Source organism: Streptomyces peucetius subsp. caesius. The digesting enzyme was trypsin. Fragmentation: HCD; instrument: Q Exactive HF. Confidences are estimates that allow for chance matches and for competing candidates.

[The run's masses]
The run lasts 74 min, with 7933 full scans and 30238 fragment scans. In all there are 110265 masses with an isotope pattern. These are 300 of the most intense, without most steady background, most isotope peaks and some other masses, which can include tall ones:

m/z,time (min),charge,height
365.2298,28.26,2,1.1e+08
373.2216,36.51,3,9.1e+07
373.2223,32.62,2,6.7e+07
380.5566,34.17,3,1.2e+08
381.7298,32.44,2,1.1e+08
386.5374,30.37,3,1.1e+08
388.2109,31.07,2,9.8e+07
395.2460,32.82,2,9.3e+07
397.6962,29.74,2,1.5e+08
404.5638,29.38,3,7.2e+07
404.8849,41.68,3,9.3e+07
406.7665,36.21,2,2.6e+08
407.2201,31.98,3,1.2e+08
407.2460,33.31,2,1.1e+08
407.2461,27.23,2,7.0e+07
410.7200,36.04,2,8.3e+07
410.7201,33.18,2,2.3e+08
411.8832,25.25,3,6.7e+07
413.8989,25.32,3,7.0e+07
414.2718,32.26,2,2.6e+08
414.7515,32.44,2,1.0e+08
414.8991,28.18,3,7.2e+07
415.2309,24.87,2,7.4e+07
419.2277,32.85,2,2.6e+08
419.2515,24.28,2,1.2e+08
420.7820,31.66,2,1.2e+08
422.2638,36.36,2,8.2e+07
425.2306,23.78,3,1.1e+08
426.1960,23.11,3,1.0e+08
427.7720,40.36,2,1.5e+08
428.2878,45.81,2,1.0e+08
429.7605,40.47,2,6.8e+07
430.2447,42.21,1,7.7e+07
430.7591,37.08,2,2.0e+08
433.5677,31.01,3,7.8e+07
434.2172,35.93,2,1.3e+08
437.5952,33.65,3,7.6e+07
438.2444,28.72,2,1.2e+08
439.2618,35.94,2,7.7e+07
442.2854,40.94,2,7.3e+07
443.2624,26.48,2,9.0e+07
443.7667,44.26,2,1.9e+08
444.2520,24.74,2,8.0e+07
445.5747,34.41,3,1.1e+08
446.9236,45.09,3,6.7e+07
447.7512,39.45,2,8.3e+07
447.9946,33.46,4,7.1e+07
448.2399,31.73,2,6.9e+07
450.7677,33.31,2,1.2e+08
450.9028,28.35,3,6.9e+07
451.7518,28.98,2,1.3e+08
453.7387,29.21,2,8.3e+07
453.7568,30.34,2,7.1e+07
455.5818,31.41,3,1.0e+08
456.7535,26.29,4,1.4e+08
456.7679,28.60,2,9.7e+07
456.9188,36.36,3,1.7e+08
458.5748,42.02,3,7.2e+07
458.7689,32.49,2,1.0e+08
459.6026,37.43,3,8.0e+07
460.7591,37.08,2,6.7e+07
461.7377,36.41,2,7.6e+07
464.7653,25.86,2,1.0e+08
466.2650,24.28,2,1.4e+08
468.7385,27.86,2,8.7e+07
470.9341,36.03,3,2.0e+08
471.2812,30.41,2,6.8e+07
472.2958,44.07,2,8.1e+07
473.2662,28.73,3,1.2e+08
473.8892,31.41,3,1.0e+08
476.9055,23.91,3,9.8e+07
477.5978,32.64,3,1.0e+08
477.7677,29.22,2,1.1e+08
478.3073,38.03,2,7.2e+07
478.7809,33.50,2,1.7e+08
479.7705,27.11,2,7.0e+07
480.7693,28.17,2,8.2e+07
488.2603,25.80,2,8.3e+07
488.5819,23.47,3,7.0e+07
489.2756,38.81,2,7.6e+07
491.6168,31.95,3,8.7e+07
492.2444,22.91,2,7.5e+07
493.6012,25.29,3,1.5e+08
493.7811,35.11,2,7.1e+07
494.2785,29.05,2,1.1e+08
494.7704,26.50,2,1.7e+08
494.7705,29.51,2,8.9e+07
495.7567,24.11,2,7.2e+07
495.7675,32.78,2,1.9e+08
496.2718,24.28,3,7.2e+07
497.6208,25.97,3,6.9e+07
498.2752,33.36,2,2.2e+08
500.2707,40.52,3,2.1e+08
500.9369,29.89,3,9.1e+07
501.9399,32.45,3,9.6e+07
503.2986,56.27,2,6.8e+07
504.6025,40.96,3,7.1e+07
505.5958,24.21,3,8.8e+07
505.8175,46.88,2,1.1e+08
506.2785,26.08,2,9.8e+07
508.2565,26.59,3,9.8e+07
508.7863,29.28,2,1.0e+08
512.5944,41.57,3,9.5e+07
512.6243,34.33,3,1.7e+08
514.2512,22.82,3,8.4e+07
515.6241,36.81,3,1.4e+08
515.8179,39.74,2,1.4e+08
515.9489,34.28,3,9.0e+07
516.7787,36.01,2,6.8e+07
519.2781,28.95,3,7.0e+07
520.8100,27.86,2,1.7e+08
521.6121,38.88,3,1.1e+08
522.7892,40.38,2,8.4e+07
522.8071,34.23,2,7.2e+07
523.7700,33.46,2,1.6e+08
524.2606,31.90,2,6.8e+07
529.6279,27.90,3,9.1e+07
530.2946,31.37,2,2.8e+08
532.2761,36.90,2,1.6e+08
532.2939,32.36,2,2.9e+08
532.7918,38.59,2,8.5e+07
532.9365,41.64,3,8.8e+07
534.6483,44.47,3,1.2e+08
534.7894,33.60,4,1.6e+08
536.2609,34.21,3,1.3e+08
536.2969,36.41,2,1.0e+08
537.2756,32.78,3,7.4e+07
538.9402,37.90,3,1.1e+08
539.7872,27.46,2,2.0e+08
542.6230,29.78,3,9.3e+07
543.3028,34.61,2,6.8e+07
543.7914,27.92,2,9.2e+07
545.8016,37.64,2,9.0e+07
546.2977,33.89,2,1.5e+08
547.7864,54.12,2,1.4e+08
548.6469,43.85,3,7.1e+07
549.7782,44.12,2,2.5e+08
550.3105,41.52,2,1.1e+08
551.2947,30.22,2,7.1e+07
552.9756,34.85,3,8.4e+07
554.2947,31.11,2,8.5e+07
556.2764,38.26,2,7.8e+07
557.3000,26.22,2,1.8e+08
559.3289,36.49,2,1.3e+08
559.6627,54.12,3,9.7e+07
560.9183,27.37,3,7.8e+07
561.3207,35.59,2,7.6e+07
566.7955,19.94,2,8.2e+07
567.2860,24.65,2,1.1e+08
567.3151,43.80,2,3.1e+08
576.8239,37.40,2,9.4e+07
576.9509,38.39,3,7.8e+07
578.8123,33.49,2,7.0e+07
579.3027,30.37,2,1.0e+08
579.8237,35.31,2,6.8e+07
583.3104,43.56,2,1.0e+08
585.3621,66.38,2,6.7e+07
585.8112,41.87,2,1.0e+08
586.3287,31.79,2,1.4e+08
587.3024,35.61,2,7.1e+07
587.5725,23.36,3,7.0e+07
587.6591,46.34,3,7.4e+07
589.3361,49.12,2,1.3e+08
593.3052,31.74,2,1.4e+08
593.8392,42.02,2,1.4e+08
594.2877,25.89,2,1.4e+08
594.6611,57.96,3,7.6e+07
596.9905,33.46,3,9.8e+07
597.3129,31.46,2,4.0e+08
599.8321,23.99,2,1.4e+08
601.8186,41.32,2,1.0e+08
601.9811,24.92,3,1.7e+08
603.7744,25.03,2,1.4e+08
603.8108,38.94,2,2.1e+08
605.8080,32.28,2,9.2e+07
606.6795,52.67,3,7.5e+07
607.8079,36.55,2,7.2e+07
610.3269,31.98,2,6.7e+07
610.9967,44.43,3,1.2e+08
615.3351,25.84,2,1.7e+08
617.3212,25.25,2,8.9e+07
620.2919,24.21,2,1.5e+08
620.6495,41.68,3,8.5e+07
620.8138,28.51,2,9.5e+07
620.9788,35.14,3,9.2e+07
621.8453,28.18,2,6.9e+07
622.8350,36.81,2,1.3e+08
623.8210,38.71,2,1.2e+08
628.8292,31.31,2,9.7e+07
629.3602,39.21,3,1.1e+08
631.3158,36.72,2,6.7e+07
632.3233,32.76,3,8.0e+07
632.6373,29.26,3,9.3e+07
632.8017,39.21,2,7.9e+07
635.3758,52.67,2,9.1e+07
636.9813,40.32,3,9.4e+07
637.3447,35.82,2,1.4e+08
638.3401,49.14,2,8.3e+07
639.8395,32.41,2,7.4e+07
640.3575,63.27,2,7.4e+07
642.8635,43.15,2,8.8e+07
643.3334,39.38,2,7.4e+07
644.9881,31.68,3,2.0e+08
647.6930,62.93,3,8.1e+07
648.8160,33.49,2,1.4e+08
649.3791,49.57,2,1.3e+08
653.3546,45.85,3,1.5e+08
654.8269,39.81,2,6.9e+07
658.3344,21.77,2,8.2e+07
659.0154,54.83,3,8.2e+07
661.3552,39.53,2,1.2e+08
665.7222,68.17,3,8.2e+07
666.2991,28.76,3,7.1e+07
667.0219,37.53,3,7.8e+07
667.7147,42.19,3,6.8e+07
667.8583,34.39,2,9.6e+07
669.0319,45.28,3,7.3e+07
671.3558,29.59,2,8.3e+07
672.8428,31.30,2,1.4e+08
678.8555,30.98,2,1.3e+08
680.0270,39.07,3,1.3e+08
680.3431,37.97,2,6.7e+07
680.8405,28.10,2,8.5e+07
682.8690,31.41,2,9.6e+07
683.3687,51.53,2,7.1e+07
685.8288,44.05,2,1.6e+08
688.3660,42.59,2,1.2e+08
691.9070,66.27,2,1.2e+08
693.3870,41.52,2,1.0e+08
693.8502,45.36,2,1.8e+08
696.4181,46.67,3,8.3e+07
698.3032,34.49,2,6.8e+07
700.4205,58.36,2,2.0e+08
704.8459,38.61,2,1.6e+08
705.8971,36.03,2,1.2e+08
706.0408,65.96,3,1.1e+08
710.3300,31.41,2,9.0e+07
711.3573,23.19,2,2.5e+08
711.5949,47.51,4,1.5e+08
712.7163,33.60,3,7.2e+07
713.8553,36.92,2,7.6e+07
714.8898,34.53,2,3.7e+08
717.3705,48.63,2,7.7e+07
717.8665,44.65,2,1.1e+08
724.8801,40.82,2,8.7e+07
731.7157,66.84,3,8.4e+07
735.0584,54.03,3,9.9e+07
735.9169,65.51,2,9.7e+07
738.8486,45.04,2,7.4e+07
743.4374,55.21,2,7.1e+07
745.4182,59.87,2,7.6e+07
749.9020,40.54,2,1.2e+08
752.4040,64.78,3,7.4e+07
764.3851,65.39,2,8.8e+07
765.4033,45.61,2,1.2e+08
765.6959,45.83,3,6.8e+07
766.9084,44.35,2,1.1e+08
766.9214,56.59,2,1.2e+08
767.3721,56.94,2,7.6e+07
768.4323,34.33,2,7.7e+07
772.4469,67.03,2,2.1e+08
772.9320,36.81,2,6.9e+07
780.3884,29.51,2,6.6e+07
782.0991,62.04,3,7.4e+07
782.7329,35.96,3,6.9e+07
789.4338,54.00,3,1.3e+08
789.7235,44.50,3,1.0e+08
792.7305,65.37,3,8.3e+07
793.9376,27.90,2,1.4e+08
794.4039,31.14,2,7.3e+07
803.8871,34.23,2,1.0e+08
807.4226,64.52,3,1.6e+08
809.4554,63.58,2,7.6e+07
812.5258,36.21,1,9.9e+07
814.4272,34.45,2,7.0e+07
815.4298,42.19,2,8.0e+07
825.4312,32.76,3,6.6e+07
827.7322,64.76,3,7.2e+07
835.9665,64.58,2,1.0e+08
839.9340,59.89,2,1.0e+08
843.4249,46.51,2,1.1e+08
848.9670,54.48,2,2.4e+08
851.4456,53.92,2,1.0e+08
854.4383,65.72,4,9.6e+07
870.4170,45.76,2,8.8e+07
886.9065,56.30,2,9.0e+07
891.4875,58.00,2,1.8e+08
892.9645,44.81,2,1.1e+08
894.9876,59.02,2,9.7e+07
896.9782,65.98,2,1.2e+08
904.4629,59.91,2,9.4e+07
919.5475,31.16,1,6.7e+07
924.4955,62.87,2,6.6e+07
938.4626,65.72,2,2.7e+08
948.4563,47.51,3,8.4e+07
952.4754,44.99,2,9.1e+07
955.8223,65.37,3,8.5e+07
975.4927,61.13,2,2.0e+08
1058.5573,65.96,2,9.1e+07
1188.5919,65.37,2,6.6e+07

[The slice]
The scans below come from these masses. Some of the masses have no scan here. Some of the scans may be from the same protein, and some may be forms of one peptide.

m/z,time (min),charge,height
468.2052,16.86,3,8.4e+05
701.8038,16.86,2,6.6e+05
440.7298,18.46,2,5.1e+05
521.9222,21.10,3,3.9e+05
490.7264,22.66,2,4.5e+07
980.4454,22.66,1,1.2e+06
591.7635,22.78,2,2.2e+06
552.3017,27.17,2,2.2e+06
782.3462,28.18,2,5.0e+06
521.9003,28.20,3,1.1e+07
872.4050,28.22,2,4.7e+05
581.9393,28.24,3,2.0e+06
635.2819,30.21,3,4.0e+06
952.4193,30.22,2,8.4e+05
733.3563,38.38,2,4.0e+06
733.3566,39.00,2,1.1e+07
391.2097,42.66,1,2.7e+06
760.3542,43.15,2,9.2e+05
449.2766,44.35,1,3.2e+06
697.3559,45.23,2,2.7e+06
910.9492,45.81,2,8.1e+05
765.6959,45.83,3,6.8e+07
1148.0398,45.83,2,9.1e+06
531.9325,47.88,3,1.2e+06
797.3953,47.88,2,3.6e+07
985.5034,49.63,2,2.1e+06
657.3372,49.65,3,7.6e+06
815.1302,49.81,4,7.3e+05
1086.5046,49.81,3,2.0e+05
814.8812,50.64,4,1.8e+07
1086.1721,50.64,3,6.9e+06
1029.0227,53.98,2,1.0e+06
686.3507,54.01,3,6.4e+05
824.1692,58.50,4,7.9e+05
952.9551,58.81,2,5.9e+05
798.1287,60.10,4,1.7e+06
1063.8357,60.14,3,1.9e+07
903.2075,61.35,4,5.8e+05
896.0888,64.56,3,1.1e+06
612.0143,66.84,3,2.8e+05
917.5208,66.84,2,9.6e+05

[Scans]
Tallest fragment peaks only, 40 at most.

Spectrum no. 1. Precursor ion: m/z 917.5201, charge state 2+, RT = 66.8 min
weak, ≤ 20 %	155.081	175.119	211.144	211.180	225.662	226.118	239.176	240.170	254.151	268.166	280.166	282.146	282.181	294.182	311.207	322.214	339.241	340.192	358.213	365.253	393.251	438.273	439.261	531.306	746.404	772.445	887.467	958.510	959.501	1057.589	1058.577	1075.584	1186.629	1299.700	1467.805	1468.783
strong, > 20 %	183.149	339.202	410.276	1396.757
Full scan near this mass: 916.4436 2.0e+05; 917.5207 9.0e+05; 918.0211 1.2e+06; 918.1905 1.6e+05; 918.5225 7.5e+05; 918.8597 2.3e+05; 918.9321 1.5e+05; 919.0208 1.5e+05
Leading candidate: VGPLAPLEVADQLWVAR
Confidence: almost certain
From: Glutamine synthetase (OGH68_09730, A0ABY6I683)
Peak annotations: 155.081 int(GP), 175.119 y(1), 183.149 int(PL-CO), 211.144 int(PL), 254.151 b(3), 268.166 int(GPL), 282.181 int(PLA), 339.202 int(GPLA), 410.276 a(5), 438.273 b(5), 531.306 y(4), 772.445 y(6), 887.467 y(7), 958.510 y(8), 1057.589 y(9), 1186.629 y(10), 1299.700 y(11), 1396.757 y(12), 1467.805 y(13)

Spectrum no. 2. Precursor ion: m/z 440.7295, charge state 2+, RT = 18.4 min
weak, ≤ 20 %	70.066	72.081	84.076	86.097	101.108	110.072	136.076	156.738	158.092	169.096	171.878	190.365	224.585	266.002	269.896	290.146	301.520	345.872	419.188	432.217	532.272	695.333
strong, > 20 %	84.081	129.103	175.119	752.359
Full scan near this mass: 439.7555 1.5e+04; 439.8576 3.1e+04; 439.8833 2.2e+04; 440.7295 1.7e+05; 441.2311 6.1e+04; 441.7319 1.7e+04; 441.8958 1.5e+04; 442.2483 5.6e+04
Leading candidate: KGYIEDR
Confidence: almost certain
From: Glutamine synthetase (OGH68_09730, A0ABY6I683)
Peak annotations: 84.081 imm. K-NH3, 86.097 imm. L/I, 101.108 a(1), 136.076 imm. Y, 158.092 y(1)-NH3, 169.096 b(2)-NH3, 175.119 y(1), 290.146 y(2), 419.188 y(3), 432.217 p-NH3++, 532.272 y(4), 695.333 y(5), 752.359 y(6)

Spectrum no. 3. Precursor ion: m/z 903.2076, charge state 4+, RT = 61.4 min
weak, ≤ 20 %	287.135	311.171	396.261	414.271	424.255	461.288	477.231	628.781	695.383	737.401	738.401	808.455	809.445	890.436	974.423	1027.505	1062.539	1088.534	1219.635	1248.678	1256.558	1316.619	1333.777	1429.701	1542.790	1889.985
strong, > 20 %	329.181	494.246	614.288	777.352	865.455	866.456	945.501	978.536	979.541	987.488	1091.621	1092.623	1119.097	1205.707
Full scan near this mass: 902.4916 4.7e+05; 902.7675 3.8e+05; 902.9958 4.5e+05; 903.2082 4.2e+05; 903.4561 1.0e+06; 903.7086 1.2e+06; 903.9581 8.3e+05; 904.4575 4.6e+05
Leading candidate: no reliable match

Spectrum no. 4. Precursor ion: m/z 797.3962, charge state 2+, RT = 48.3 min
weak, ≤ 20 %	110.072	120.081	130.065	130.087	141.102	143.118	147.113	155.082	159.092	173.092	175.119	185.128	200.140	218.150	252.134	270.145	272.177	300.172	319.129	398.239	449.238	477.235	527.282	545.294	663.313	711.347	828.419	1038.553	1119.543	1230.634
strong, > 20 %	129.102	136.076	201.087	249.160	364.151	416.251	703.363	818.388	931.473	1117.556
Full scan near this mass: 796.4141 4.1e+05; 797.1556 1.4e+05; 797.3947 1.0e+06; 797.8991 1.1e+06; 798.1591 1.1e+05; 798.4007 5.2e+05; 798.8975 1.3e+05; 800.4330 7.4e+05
Leading candidate: AEYIWIDGTEPTAK
Confidence: almost certain
From: Glutamine synthetase (OGH68_09730, A0ABY6I683)
Peak annotations: 129.102 y(1)-H2O, 130.087 y(1)-NH3, 136.076 imm. Y, 147.113 y(1), 159.092 imm. W, 173.092 a(2), 200.140 y(2)-H2O, 201.087 b(2), 218.150 y(2), 252.134 int(PTA-H2O), 270.145 int(PTA), 272.177 int(IW-CO), 300.172 int(IW), 364.151 b(3), 398.239 y(4)-H2O, 416.251 y(4), 449.238 a(4), 477.235 b(4), 527.282 y(5)-H2O, 545.294 y(5), 663.313 b(5), 703.363 y(7), 818.388 y(8), 931.473 y(9), 1117.556 y(10), 1230.634 y(11)

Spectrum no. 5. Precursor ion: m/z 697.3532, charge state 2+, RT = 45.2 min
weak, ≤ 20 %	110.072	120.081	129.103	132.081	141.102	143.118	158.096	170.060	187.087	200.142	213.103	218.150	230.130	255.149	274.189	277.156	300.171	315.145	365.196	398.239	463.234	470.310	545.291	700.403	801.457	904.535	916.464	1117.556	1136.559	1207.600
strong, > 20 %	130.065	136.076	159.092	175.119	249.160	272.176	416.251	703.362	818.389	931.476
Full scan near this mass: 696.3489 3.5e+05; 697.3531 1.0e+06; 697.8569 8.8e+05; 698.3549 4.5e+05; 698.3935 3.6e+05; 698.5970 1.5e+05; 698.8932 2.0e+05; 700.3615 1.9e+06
Against scan 4, this peptide measures about 200.09 Da lighter. Recurring here: that scan's y(2), y(4), y(5), y(7), y(8), y(9) and y(10). Shifted by that mass: that scan's b(4) to 277.156 (b(2) here), b(5) to 463.234 (b(3) here).
Leading candidate: YIWIDGTEPTAK
Confidence: almost certain
From: Glutamine synthetase (OGH68_09730, A0ABY6I683)
Peak annotations: 129.103 y(1)-H2O, 136.076 imm. Y, 159.092 imm. W, 218.150 y(2), 249.160 a(2), 272.176 int(IW-CO), 277.156 b(2), 300.171 int(IW), 398.239 y(4)-H2O, 416.251 y(4), 463.234 b(3), 545.291 y(5), 703.362 y(7), 818.389 y(8), 931.476 y(9), 1117.556 y(10)

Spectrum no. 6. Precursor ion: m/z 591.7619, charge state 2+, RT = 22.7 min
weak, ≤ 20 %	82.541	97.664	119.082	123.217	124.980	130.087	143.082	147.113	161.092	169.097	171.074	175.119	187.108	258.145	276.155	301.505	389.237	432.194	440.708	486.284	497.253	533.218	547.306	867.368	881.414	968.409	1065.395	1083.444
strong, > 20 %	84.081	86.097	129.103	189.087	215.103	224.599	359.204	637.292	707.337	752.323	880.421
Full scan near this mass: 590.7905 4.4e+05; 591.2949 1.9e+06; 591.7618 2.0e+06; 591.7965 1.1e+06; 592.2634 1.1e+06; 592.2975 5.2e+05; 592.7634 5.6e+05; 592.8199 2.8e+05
Leading candidate: VDTC[Carbamidomethyl]C[Carbamidomethyl]SALEK
Confidence: almost certain
From: Glutamine synthetase (OGH68_09730, A0ABY6I683)
Peak annotations: 84.081 imm. K-NH3, 86.097 imm. L/I, 129.103 y(1)-H2O, 130.087 y(1)-NH3, 147.113 y(1), 187.108 a(2), 215.103 b(2), 258.145 y(2)-H2O, 276.155 y(2), 389.237 y(3), 432.194 int(C[Carbamidomethyl]SAL), 533.218 y(9)-H2O++, 547.306 y(5), 707.337 y(6), 867.368 y(7), 968.409 y(8), 1083.444 y(9)

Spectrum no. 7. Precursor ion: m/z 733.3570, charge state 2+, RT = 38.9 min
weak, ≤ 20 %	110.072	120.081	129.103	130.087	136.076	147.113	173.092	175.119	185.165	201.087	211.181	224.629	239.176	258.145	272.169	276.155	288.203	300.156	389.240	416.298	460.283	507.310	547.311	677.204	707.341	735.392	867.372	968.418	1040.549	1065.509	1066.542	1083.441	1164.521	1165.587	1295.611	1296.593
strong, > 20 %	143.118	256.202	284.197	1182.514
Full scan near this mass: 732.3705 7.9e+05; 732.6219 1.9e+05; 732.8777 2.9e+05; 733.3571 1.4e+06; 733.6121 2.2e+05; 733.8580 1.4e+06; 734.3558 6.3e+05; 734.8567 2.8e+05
Compared with scan 6, this peptide measures about 283.19 Da heavier. The peaks in common include that scan's y(1), y(2), y(3), y(5), y(6), y(7), y(8) and y(9).
Leading candidate: [Carbamidomethyl]-LLVDTC[Carbamidomethyl]C[Carbamidomethyl]SALEK
Confidence: highly likely
From: Glutamine synthetase (OGH68_09730, A0ABY6I683)
Peak annotations: 129.103 y(1)-H2O, 130.087 y(1)-NH3, 143.118 a(1), 147.113 y(1), 256.202 a(2), 258.145 y(2)-H2O, 276.155 y(2), 284.197 b(2), 389.240 y(3), 460.283 y(4), 547.311 y(5), 707.341 y(6), 867.372 y(7), 968.418 y(8), 1083.441 y(9), 1182.514 y(10), 1295.611 y(11)

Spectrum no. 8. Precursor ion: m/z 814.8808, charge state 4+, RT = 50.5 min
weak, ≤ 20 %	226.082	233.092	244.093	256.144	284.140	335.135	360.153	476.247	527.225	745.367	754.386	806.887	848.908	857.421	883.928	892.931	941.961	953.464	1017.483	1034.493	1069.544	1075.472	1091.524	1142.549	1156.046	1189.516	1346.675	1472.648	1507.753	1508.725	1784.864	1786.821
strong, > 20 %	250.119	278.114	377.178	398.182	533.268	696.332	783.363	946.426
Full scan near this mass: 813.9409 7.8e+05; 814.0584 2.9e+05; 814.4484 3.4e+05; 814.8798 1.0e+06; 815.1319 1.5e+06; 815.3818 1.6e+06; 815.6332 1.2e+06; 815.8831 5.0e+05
Leading candidate: NYGAGIDDRLTGLHETAPWNEYSYGVSDR
Confidence: almost certain
From: Glutamine synthetase (OGH68_09730, A0ABY6I683)
Peak annotations: 226.082 int(NE-H2O), 244.093 int(NE), 250.119 a(2), 256.144 int(PW-CO), 278.114 b(2), 284.140 int(PW), 335.135 b(3), 360.153 y(3)-NH3, 377.178 y(3), 398.182 int(PWN), 476.247 y(4), 527.225 int(PWNE), 533.268 y(5), 696.332 y(6), 783.363 y(7), 806.887 b(15)++, 848.908 b(16)-NH3++, 857.421 b(16)++, 883.928 b(17)-H2O++, 892.931 b(17)++, 946.426 y(8), 1034.493 b(19)++, 1075.472 y(9), 1091.524 b(20)++, 1156.046 b(21)++, 1189.516 y(10), 1346.675 b(13), 1472.648 y(12), 1784.864 b(17)

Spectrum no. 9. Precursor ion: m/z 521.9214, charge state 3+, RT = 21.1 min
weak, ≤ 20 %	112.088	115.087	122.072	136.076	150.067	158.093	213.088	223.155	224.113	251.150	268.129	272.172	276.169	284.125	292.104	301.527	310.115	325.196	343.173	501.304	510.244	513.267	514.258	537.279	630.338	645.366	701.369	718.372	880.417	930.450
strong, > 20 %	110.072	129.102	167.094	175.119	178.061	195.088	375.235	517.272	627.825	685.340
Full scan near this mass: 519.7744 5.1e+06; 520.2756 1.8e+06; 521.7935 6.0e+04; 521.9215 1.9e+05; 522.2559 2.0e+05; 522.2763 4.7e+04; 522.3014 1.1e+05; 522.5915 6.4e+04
Leading candidate: GHDPARPDEVDTVR
Confidence: highly likely
Peak annotations: 110.072 imm. H, 112.088 imm. R-NH3, 158.093 y(1)-NH3, 167.094 a(2), 175.119 y(1), 195.088 b(2), 213.088 int(DP), 284.125 int(DPA), 292.104 b(3)-H2O, 310.115 b(3), 325.196 int(PAR), 375.235 y(3), 537.279 int(PARPD), 627.825 y(11)++, 685.340 y(12)++, 718.372 y(6), 930.450 y(8)

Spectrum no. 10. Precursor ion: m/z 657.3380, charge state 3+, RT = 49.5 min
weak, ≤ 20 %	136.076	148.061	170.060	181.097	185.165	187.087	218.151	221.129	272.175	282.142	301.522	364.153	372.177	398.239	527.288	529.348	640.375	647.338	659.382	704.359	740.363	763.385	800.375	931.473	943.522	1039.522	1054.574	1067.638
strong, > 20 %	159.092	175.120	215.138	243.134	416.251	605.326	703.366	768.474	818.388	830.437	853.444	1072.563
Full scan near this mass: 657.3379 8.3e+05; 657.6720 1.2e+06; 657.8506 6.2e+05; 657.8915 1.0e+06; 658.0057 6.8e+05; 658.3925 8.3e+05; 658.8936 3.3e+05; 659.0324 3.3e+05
Relative to scan 4, the neutral mass is about 376.21 Da heavier. Shared peaks include that scan's y(2), y(4), y(7), y(8) and y(9). Moved by the same mass: scan 4's b(3) to 740.363 (b(6) here), b(4) to 853.444 (b(7) here), b(5) to 1039.522 (b(8) here).
Leading candidate: TFKAEYIWIDGTEPTAK
Confidence: highly likely
From: Glutamine synthetase (OGH68_09730, A0ABY6I683)
Peak annotations: 136.076 imm. Y, 159.092 imm. W, 218.151 y(2), 221.129 a(2), 364.153 int(AEY), 398.239 y(4)-H2O, 416.251 y(4), 527.288 y(5)-H2O, 703.366 y(7), 704.359 b(12)-H2O++, 740.363 b(6), 800.375 y(8)-H2O, 818.388 y(8), 853.444 b(7), 931.473 y(9), 1039.522 b(8)

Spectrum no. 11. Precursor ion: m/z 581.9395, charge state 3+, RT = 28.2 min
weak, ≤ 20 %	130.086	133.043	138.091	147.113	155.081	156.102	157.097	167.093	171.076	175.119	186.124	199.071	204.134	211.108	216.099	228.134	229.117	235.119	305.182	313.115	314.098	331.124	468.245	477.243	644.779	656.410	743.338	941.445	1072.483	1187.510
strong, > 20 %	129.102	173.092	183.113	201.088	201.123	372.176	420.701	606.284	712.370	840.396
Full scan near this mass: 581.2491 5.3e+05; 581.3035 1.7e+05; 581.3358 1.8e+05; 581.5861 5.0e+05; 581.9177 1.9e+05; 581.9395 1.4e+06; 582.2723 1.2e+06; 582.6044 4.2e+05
Leading candidate: EVLNTDMTPHESNTR
Confidence: almost certain
From: Glutamine synthetase (OGH68_09730, A0ABY6I683)
Peak annotations: 175.119 y(1), 201.123 a(2), 211.108 b(2)-H2O, 216.099 int(NT), 228.134 int(LN), 229.117 b(2), 235.119 int(PH), 313.115 int(NTD-H2O), 331.124 int(NTD), 372.176 y(6)++, 420.701 y(7)++, 477.243 y(4), 606.284 y(5), 644.779 y(11)++, 743.338 y(6), 840.396 y(7), 941.445 y(8), 1072.483 y(9), 1187.510 y(10)

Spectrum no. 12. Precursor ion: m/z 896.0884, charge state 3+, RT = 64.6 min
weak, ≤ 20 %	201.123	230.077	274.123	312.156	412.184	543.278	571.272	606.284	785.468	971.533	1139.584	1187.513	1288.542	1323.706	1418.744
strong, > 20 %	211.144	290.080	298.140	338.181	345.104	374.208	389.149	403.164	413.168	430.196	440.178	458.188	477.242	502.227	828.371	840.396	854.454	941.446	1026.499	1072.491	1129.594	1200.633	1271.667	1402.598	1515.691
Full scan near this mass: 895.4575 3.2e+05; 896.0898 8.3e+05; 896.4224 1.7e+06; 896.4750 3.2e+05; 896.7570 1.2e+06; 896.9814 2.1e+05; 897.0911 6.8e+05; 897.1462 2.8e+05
Relative to scan 11, the neutral mass is about 942.45 Da heavier. The peaks in common include scan 11's y(4), y(5), y(7), y(8) and y(10).
Leading candidate: GGDDILVLC[Carbamidomethyl]EVLNTDMTPHESNTR
Confidence: almost certain
From: Glutamine synthetase (OGH68_09730, A0ABY6I683)
Peak annotations: 230.077 b(3), 274.123 int(LC[Carbamidomethyl]), 290.080 int(C[Carbamidomethyl]E), 345.104 b(4), 389.149 int(C[Carbamidomethyl]EV), 403.164 int(LC[Carbamidomethyl]E), 412.184 y(7)-NH3++, 430.196 a(5), 440.178 b(5)-H2O, 458.188 b(5), 477.242 y(4), 543.278 a(6), 571.272 b(6), 606.284 y(5), 840.396 y(7), 941.446 y(8), 1072.491 b(10), 1187.513 y(10), 1402.598 y(12), 1515.691 y(13)

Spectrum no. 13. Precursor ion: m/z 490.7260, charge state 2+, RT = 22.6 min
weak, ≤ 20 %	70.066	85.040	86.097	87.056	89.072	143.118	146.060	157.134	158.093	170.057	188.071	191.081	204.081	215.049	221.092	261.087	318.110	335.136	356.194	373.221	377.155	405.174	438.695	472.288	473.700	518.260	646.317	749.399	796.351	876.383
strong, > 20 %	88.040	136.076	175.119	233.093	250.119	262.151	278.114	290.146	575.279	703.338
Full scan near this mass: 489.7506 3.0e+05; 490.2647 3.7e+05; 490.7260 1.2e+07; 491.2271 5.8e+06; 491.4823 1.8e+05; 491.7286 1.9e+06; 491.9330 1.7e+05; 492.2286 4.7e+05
Leading candidate: NYGAGIDDR
Confidence: almost certain
From: Glutamine synthetase (OGH68_09730, A0ABY6I683)
Peak annotations: 86.097 imm. L/I, 87.056 a(1), 88.040 imm. D, 136.076 imm. Y, 158.093 y(1)-NH3, 175.119 y(1), 221.092 int(YG), 250.119 a(2), 261.087 b(2)-NH3, 278.114 b(2), 290.146 y(2), 318.110 b(3)-NH3, 335.136 b(3), 405.174 y(3), 518.260 y(4), 575.279 y(5), 646.317 y(6), 703.338 y(7)

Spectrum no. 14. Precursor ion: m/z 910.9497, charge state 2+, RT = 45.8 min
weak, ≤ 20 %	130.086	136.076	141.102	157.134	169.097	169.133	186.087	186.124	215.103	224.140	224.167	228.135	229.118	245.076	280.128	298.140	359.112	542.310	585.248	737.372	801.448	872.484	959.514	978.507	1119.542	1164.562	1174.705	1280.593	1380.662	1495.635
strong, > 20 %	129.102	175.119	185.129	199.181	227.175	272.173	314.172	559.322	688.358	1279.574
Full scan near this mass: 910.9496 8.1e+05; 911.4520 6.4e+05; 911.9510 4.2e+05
Leading candidate: LLVDTC[Carbamidomethyl]C[Carbamidomethyl]SALEK[Carbamidomethyl]AGQV
Confidence: more likely than not
From: Glutamine synthetase (OGH68_09730, A0ABY6I683), if the peptide is right
Peak annotations: 157.134 int(AL-CO), 185.129 int(AL), 186.087 int(GQ), 199.181 a(2), 215.103 int(VD), 227.175 b(2), 228.135 y(2)-H2O, 229.118 y(2)-NH3, 314.172 int(ALE), 542.310 b(5), 559.322 y(5), 688.358 y(6), 801.448 y(7), 872.484 y(8), 959.514 y(9), 1119.542 y(10), 1279.574 y(11), 1495.635 y(13)

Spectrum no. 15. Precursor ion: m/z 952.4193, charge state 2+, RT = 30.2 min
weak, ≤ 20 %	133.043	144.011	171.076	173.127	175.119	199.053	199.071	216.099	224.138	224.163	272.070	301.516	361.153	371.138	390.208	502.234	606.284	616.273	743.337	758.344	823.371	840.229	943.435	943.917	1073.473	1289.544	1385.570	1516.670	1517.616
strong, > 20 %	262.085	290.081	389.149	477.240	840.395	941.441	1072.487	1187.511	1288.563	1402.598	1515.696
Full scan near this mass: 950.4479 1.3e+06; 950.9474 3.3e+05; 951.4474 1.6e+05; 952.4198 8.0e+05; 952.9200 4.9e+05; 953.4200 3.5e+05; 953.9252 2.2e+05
Compared with scan 11, the neutral mass is about 160.03 Da heavier. The peaks in common include scan 11's y(1), y(4), y(5), y(6), y(7), y(8), y(9) and y(10). Moved by the same mass: scan 11's b(2) to 389.149 (b(3) here).
Leading candidate: C[Carbamidomethyl]EVLNTDMTPHESNTR
Confidence: almost certain
From: Glutamine synthetase (OGH68_09730, A0ABY6I683)
Peak annotations: 133.043 a(1), 175.119 y(1), 216.099 int(NT), 262.085 a(2), 272.070 b(2)-H2O, 290.081 b(2), 361.153 a(3), 371.138 b(3)-H2O, 389.149 b(3), 390.208 y(3), 477.240 y(4), 502.234 b(4), 606.284 y(5), 616.273 b(5), 743.337 y(6), 758.344 y(13)++, 823.371 y(7)-NH3, 840.395 y(7), 941.441 y(8), 943.917 p-NH3++, 1072.487 y(9), 1187.511 y(10), 1288.563 y(11), 1385.570 y(12)-NH3, 1402.598 y(12), 1515.696 y(13)

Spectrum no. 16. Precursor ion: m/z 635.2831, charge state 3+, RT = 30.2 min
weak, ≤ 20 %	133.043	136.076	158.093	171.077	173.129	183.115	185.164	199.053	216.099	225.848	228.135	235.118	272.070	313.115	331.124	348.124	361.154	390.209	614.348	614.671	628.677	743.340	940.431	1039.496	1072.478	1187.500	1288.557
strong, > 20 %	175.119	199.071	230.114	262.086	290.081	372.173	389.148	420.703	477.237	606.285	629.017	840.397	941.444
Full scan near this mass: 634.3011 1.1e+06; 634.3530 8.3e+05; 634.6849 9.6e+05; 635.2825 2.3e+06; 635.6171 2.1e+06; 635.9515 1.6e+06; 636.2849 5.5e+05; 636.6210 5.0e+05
Same neutral mass as scan 15, in a different charge state and at about the same time. Recurring here: scan 15's y(4), y(5), y(6), y(7), y(8), y(9), y(10) and y(11).
Leading candidate: C[Carbamidomethyl]EVLNTDMTPHESNTR
Confidence: almost certain
From: Glutamine synthetase (OGH68_09730, A0ABY6I683)
Peak annotations: 133.043 a(1), 158.093 y(1)-NH3, 175.119 y(1), 216.099 int(NT), 228.135 int(LN), 235.118 int(PH), 262.086 a(2), 272.070 b(2)-H2O, 290.081 b(2), 313.115 int(NTD-H2O), 331.124 int(NTD), 348.124 int(TDM), 361.154 a(3), 372.173 y(6)++, 389.148 b(3), 390.209 y(3), 420.703 y(7)++, 477.237 y(4), 606.285 y(5), 743.340 y(6), 840.397 y(7), 941.444 y(8), 1072.478 y(9), 1187.500 y(10), 1288.557 y(11)

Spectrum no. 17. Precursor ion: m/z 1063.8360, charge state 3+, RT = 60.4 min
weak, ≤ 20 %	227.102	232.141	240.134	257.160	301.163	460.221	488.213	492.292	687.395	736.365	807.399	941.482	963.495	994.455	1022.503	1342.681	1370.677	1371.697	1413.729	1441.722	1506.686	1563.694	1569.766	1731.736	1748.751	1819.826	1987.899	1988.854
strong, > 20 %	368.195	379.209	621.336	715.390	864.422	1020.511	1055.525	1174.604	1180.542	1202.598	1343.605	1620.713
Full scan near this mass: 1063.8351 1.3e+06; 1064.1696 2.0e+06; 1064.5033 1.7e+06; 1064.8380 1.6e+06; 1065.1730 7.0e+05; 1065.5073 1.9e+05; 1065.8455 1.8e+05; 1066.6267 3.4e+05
Leading candidate: GSRPLGFPEGGFPAAQGGYYC[Carbamidomethyl]GVGADEIFGR
Confidence: almost certain
From: Glutamine synthetase (OGH68_09730, A0ABY6I683)
Peak annotations: 227.102 int(PE), 232.141 y(2), 240.134 int(PAA), 301.163 b(3), 368.195 int(PAAQ), 379.209 y(3), 488.213 int(PEGGF), 492.292 y(4), 621.336 y(5), 687.395 a(7), 715.390 b(7), 736.365 y(6), 807.399 y(7), 864.422 y(8), 941.482 b(9), 963.495 y(9), 994.455 y(19)++, 1020.511 y(10), 1055.525 b(11), 1174.604 a(12), 1180.542 y(11), 1202.598 b(12), 1343.605 y(12), 1370.677 b(14), 1413.729 a(15), 1441.722 b(15), 1563.694 y(14), 1620.713 y(15), 1731.736 y(16)-NH3, 1987.899 y(19)

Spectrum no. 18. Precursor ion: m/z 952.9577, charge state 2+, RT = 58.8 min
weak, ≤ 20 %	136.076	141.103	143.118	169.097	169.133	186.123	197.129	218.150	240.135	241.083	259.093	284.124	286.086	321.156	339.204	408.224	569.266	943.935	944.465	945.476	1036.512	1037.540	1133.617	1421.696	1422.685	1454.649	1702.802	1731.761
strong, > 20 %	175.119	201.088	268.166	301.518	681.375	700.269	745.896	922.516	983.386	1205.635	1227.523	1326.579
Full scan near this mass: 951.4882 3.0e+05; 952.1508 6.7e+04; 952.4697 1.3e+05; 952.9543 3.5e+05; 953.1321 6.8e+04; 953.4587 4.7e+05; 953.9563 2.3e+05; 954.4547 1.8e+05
Leading candidate: unassigned

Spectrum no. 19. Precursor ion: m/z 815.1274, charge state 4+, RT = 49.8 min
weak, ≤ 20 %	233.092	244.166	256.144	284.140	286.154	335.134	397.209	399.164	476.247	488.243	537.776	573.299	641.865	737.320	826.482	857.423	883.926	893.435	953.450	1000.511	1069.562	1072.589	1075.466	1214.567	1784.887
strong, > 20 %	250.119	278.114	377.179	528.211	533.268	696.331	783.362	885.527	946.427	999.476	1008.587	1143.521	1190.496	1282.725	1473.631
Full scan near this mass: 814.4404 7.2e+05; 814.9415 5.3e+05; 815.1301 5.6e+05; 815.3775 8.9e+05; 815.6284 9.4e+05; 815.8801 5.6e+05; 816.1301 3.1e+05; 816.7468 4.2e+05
Compared with scan 8, the neutral mass is about 0.99 Da heavier. Recurring here: scan 8's b(3), y(3), y(4), y(5), y(6), y(7), y(8) and y(9). Moved by the same mass: scan 8's y(10) to 1190.496, y(12) to 1473.631.
Leading candidate: NYGAGIDDRLTGLHETAPWN[Deamidated]EYSYGVSDR
Confidence: highly likely
From: Glutamine synthetase (OGH68_09730, A0ABY6I683)
Peak annotations: 250.119 a(2), 256.144 int(PW-CO), 278.114 b(2), 284.140 int(PW), 335.134 b(3), 377.179 y(3), 399.164 int(PWN[Deamidated]), 476.247 y(4), 528.211 int(PWN[Deamidated]E), 533.268 y(5), 696.331 y(6), 737.320 y(12)++, 783.362 y(7), 883.926 b(17)-H2O++, 946.427 y(8), 1075.466 y(9), 1190.496 y(10), 1473.631 y(12)

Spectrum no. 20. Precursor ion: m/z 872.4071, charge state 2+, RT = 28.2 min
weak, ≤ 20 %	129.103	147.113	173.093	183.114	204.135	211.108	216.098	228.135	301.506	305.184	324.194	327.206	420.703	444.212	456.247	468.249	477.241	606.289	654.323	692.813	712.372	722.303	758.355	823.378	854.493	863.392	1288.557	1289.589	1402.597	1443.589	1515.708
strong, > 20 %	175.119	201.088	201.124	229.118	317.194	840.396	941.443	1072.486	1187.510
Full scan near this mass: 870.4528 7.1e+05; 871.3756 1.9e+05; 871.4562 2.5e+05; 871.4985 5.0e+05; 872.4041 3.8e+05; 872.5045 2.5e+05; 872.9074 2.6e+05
The same neutral mass as scan 11, in a different charge state and at about the same time. The peaks in common include scan 11's y(1), y(4), y(5), y(7), y(7)++, y(8), y(9) and y(10).
Leading candidate: EVLNTDMTPHESNTR
Confidence: almost certain
From: Glutamine synthetase (OGH68_09730, A0ABY6I683)
Peak annotations: 175.119 y(1), 201.124 a(2), 211.108 b(2)-H2O, 216.098 int(NT), 228.135 int(LN), 229.118 b(2), 324.194 b(3)-H2O, 420.703 y(7)++, 444.212 int(LNTD), 456.247 b(4), 477.241 y(4), 606.289 y(5), 758.355 y(13)++, 823.378 y(7)-NH3, 840.396 y(7), 863.392 p-H2O++, 941.443 y(8), 1072.486 y(9), 1187.510 y(10), 1288.557 y(11), 1402.597 y(12)

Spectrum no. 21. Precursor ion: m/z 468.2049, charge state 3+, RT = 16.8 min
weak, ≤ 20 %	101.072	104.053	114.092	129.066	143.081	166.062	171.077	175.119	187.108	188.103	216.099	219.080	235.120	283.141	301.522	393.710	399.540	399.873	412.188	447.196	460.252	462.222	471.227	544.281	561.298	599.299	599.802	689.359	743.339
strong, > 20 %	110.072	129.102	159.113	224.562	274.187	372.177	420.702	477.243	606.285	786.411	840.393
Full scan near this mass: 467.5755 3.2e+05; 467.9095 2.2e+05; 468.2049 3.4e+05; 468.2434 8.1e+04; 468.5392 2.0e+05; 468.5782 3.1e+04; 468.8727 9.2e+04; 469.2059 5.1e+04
Relative to scan 11, the neutral mass is about 341.20 Da lighter. The peaks in common include that scan's y(1), y(4), y(5), y(6), y(6)++, y(7) and y(7)++.
Leading candidate: NTDMTPHESNTR
Confidence: almost certain
From: Glutamine synthetase (OGH68_09730, A0ABY6I683)
Peak annotations: 104.053 imm. M, 110.072 imm. H, 175.119 y(1), 188.103 a(2), 216.099 b(2), 372.177 y(6)++, 412.188 y(7)-NH3++, 420.702 y(7)++, 462.222 y(8)-H2O++, 471.227 y(8)++, 477.243 y(4), 606.285 y(5), 743.339 y(6), 840.393 y(7)

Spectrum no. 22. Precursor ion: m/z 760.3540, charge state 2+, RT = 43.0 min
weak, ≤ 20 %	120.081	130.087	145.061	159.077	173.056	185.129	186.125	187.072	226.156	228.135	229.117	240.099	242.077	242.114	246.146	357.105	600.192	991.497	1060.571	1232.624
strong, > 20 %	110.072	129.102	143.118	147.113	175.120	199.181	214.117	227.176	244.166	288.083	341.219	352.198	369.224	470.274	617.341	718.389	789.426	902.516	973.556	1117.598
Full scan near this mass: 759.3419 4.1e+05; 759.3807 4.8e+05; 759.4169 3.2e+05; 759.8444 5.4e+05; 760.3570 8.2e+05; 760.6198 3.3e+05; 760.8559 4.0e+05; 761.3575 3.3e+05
Leading candidate: N[Deamidated]GDDGSAIATFTPPR
Confidence: almost certain
Peak annotations: 120.081 imm. F, 145.061 a(2), 159.077 int(SA), 173.056 b(2), 175.120 y(1), 185.129 int(AI), 288.083 b(3), 352.198 y(3)-NH3, 369.224 y(3), 470.274 y(4), 600.192 b(7)-H2O, 617.341 y(5), 718.389 y(6), 789.426 y(7), 902.516 y(8), 973.556 y(9), 1060.571 y(10), 1117.598 y(11), 1232.624 y(12)

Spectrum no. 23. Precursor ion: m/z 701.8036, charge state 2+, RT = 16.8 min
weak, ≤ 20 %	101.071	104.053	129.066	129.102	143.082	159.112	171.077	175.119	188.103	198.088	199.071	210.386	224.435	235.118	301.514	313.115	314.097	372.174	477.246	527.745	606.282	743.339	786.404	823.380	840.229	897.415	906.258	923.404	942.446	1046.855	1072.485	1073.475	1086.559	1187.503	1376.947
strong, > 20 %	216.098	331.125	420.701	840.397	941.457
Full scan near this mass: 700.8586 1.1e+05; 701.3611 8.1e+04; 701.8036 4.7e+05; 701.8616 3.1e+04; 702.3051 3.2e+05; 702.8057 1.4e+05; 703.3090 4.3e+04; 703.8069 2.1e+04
Same neutral mass as scan 21, at another charge and at about the same time. The peaks in common include scan 21's b(2), y(1), y(4), y(5), y(6), y(6)++, y(7) and y(7)++.
Leading candidate: NTDMTPHESNTR
Confidence: almost certain
From: Glutamine synthetase (OGH68_09730, A0ABY6I683)
Peak annotations: 104.053 imm. M, 175.119 y(1), 188.103 a(2), 198.088 b(2)-H2O, 199.071 b(2)-NH3, 216.098 b(2), 235.118 int(PH), 313.115 b(3)-H2O, 314.097 b(3)-NH3, 331.125 b(3), 372.174 y(6)++, 420.701 y(7)++, 477.246 y(4), 527.745 y(9)-H2O++, 606.282 y(5), 743.339 y(6), 823.380 y(7)-NH3, 840.397 y(7), 1072.485 y(9), 1187.503 y(10)

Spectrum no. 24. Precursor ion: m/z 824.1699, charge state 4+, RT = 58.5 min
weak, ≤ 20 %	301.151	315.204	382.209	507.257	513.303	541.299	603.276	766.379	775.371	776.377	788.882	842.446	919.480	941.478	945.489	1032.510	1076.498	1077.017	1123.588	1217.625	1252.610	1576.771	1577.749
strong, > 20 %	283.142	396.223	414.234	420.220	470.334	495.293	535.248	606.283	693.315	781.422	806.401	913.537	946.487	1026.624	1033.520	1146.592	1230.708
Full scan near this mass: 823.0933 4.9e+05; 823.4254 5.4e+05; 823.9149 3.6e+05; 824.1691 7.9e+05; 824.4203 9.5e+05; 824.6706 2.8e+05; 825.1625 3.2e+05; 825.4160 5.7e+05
Leading candidate: AGTALVGAASIGTAGTLAYEHQEGFILSADGSTR isolated at M+1
Confidence: highly likely
Peak annotations: 283.142 b(4)-H2O, 301.151 b(4), 396.223 b(5)-H2O, 414.234 b(5), 420.220 y(4), 495.293 b(6)-H2O, 513.303 b(6), 535.248 y(5), 606.283 y(6), 693.315 y(7), 775.371 y(22)+++, 781.422 b(10)-H2O, 806.401 y(8), 919.480 y(9), 1077.017 b(23)-NH3++, 1252.610 y(12)

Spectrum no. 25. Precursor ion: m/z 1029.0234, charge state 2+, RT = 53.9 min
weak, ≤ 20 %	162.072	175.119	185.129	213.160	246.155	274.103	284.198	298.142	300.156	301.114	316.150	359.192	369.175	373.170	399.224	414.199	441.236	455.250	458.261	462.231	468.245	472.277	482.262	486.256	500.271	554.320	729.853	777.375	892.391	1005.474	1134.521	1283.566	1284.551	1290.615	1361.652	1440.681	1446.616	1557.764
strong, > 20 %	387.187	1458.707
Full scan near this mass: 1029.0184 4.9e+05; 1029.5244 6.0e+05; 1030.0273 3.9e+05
Leading candidate: LSDALVPAGVELDVSQ[Deamidated]SEAR
Confidence: highly likely
Peak annotations: 175.119 y(1), 185.129 int(AL), 213.160 int(LV), 246.155 y(2), 274.103 int(SDA), 284.198 int(ALV), 298.142 b(3)-H2O, 300.156 int(DAL), 316.150 b(3), 359.192 a(4), 369.175 b(4)-H2O, 387.187 b(4), 399.224 int(DALV), 462.231 y(4), 472.277 a(5), 482.262 b(5)-H2O, 500.271 b(5), 729.853 y(14)++, 777.375 y(7), 892.391 y(8), 1005.474 y(9), 1134.521 y(10), 1290.615 y(12), 1361.652 y(13), 1440.681 y(14)-H2O, 1458.707 y(14), 1557.764 y(15)

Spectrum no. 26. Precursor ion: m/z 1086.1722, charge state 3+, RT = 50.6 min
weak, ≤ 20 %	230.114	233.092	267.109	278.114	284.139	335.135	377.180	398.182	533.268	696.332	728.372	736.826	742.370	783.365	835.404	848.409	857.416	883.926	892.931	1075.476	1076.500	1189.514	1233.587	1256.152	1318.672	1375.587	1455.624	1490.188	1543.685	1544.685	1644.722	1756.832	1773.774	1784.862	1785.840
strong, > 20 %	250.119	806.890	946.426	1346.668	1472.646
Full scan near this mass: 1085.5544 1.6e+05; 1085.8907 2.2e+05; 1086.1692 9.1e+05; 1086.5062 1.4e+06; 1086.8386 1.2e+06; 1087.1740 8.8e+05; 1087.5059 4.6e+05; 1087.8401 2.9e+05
Same neutral mass as scan 8, at another charge and at about the same time. Shared peaks include scan 8's y(3), y(5), y(6), y(7), y(8), y(9), y(10) and y(12).
Leading candidate: NYGAGIDDRLTGLHETAPWNEYSYGVSDR
Confidence: almost certain
From: Glutamine synthetase (OGH68_09730, A0ABY6I683)
Peak annotations: 230.114 y(4)-NH3++, 250.119 a(2), 267.109 int(HE), 278.114 b(2), 284.139 int(PW), 335.135 b(3), 377.180 y(3), 398.182 int(PWN), 533.268 y(5), 696.332 y(6), 736.826 y(12)++, 742.370 b(14)++, 783.365 y(7), 806.890 b(15)++, 848.409 b(16)-H2O++, 857.416 b(16)++, 883.926 b(17)-H2O++, 892.931 b(17)++, 946.426 y(8), 1075.476 y(9), 1189.514 y(10), 1233.587 b(12), 1318.672 a(13), 1346.668 b(13), 1375.587 y(11), 1455.624 y(12)-NH3, 1472.646 y(12), 1490.188 y(27)++, 1543.685 y(13), 1544.685 y(13) 13C, 1644.722 y(14), 1773.774 y(15), 1784.862 b(17)

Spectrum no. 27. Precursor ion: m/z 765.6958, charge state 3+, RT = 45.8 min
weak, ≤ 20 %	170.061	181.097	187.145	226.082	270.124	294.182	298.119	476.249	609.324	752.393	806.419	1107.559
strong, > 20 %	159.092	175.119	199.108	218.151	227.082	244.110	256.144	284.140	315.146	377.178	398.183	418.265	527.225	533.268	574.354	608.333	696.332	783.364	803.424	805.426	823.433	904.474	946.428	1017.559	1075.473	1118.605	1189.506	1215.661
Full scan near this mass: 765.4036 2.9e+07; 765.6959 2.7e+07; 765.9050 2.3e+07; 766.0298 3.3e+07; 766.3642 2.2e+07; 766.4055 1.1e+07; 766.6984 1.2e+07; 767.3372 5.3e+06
Relative to scan 8, this peptide measures about 961.43 Da lighter. The peaks in common include scan 8's y(3), y(4), y(5), y(6), y(7), y(8), y(9) and y(10). Shifted by that mass: scan 8's b(17) to 823.433 (b(8) here).
Leading candidate: LTGLHETAPWNEYSYGVSDR
Confidence: almost certain
From: Glutamine synthetase (OGH68_09730, A0ABY6I683)
Peak annotations: 159.092 imm. W, 175.119 y(1), 187.145 a(2), 256.144 int(PW-CO), 284.140 int(PW), 377.178 y(3), 398.183 int(PWN), 476.249 y(4), 527.225 int(PWNE), 533.268 y(5), 696.332 y(6), 752.393 b(7), 783.364 y(7), 805.426 b(8)-H2O, 823.433 b(8), 946.428 y(8), 1075.473 y(9), 1189.506 y(10)
Likely also present: WGAPTITNDGVSIAK (2+), giving 218.151 y(2), 244.110 b(2), 315.146 b(3), 418.265 y(4), 574.354 y(6), 803.424 y(8), 904.474 y(9), 1017.559 y(10), 1118.605 y(11), 1215.661 y(12)

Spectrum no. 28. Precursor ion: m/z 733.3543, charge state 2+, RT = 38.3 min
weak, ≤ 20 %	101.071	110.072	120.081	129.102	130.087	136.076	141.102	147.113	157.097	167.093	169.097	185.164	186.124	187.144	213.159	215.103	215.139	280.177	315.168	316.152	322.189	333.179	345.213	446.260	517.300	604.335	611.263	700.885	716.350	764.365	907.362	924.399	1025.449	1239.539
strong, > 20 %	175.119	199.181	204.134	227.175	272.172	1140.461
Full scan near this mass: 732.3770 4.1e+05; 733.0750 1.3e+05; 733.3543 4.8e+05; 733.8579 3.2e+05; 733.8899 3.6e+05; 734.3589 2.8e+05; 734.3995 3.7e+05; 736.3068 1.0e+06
Leading candidate: LLVDTC[Carbamidomethyl]C[Carbamidomethyl]SALE[Carbamidomethyl]K
Confidence: more likely than not
From: Glutamine synthetase (OGH68_09730, A0ABY6I683), if the peptide is right
Peak annotations: 129.102 y(1)-H2O, 130.087 y(1)-NH3, 147.113 y(1), 185.164 int(LV-CO), 199.181 a(2), 213.159 int(LV), 215.103 int(VD), 227.175 b(2), 315.168 y(2)-H2O, 316.152 y(2)-NH3, 333.179 y(2), 446.260 y(3), 517.300 y(4), 604.335 y(5), 611.263 y(10)-H2O++, 764.365 y(6), 907.362 y(7)-NH3, 924.399 y(7), 1025.449 y(8), 1140.461 y(9), 1239.539 y(10)

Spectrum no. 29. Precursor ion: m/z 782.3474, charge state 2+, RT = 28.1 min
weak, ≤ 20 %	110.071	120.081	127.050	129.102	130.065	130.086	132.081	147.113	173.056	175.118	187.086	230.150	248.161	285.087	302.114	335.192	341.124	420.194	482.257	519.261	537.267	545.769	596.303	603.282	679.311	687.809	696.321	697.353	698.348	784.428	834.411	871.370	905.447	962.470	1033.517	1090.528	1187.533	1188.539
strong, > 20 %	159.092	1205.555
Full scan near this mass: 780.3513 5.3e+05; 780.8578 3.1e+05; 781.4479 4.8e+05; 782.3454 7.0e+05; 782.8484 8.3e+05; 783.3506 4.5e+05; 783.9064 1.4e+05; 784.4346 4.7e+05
Leading candidate: GDWN[Deamidated]GAGAHTNFSTK
Confidence: almost certain
From: Glutamine synthetase (OGH68_09730, A0ABY6I683)
Peak annotations: 110.071 imm. H, 120.081 imm. F, 129.102 y(1)-H2O, 130.086 y(1)-NH3, 147.113 y(1), 159.092 imm. W, 173.056 b(2), 230.150 y(2)-H2O, 248.161 y(2), 302.114 int(DW), 335.192 y(3), 341.124 b(3)-H2O, 482.257 y(4), 545.769 y(11)++, 596.303 y(5), 603.282 y(12)++, 687.809 y(13)-NH3++, 696.321 y(13)++, 697.353 y(6), 834.411 y(7), 905.447 y(8), 962.470 y(9), 1090.528 y(11), 1188.539 y(12)-NH3, 1205.555 y(12)

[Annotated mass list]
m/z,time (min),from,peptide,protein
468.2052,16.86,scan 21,NTDMTPHESNTR,Glutamine synthetase (A0ABY6I683)
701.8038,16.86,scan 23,NTDMTPHESNTR,Glutamine synthetase (A0ABY6I683)
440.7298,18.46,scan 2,KGYIEDR,Glutamine synthetase (A0ABY6I683)
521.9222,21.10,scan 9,GHDPARPDEVDTVR,-
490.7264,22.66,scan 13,NYGAGIDDR,Glutamine synthetase (A0ABY6I683)
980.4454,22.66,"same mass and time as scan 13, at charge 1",NYGAGIDDR,Glutamine synthetase (A0ABY6I683)
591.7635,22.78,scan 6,VDTC[Carbamidomethyl]C[Carbamidomethyl]SALEK,Glutamine synthetase (A0ABY6I683)
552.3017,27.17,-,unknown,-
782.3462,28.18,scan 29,GDWN[Deamidated]GAGAHTNFSTK,Glutamine synthetase (A0ABY6I683)
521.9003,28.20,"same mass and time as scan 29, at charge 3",GDWN[Deamidated]GAGAHTNFSTK,Glutamine synthetase (A0ABY6I683)
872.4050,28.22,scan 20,EVLNTDMTPHESNTR,Glutamine synthetase (A0ABY6I683)
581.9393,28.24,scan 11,EVLNTDMTPHESNTR,Glutamine synthetase (A0ABY6I683)
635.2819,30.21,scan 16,C[Carbamidomethyl]EVLNTDMTPHESNTR,Glutamine synthetase (A0ABY6I683)
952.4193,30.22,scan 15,C[Carbamidomethyl]EVLNTDMTPHESNTR,Glutamine synthetase (A0ABY6I683)
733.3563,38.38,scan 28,LLVDTC[Carbamidomethyl]C[Carbamidomethyl]SALE[Carbamidomethyl]K (uncertain),"Glutamine synthetase (A0ABY6I683), if the peptide is right"
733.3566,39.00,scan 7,[Carbamidomethyl]-LLVDTC[Carbamidomethyl]C[Carbamidomethyl]SALEK,Glutamine synthetase (A0ABY6I683)
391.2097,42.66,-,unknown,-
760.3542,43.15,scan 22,N[Deamidated]GDDGSAIATFTPPR,-
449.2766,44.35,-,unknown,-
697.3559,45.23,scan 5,YIWIDGTEPTAK,Glutamine synthetase (A0ABY6I683)
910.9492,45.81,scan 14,LLVDTC[Carbamidomethyl]C[Carbamidomethyl]SALEK[Carbamidomethyl]AGQV (uncertain),"Glutamine synthetase (A0ABY6I683), if the peptide is right"
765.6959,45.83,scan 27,LTGLHETAPWNEYSYGVSDR,Glutamine synthetase (A0ABY6I683)
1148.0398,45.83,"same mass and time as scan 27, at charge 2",LTGLHETAPWNEYSYGVSDR,Glutamine synthetase (A0ABY6I683)
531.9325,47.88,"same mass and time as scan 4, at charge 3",AEYIWIDGTEPTAK,Glutamine synthetase (A0ABY6I683)
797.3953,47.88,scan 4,AEYIWIDGTEPTAK,Glutamine synthetase (A0ABY6I683)
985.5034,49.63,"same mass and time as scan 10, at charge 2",TFKAEYIWIDGTEPTAK,Glutamine synthetase (A0ABY6I683)
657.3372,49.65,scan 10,TFKAEYIWIDGTEPTAK,Glutamine synthetase (A0ABY6I683)
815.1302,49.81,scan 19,NYGAGIDDRLTGLHETAPWN[Deamidated]EYSYGVSDR,Glutamine synthetase (A0ABY6I683)
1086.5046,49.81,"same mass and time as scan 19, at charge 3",NYGAGIDDRLTGLHETAPWN[Deamidated]EYSYGVSDR,Glutamine synthetase (A0ABY6I683)
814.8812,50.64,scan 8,NYGAGIDDRLTGLHETAPWNEYSYGVSDR,Glutamine synthetase (A0ABY6I683)
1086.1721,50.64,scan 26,NYGAGIDDRLTGLHETAPWNEYSYGVSDR,Glutamine synthetase (A0ABY6I683)
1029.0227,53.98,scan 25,LSDALVPAGVELDVSQ[Deamidated]SEAR,-
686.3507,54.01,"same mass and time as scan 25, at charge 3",LSDALVPAGVELDVSQ[Deamidated]SEAR,-
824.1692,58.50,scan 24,AGTALVGAASIGTAGTLAYEHQEGFILSADGSTR isolated at M+1,-
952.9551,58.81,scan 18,unknown,-
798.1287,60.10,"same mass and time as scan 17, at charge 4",GSRPLGFPEGGFPAAQGGYYC[Carbamidomethyl]GVGADEIFGR,Glutamine synthetase (A0ABY6I683)
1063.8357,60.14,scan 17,GSRPLGFPEGGFPAAQGGYYC[Carbamidomethyl]GVGADEIFGR,Glutamine synthetase (A0ABY6I683)
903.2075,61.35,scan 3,unknown,-
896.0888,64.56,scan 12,GGDDILVLC[Carbamidomethyl]EVLNTDMTPHESNTR,Glutamine synthetase (A0ABY6I683)
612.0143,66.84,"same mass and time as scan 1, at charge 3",VGPLAPLEVADQLWVAR,Glutamine synthetase (A0ABY6I683)
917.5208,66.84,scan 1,VGPLAPLEVADQLWVAR,Glutamine synthetase (A0ABY6I683)

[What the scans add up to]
- Scans 1, 2, 4, 5, 6, 7, 8, 10, 11, 12, 13, 15, 16, 17, 19, 20, 21, 23, 26, 27 and 29: 16 peptides of Glutamine synthetase (OGH68_09730, A0ABY6I683). These scans cover residues 2-18, 70-93, 121-151, 184-200, 223-237, 265-293, 308-314 and 328-339 of its 343 residues. Scans 14 and 28 may belong here too.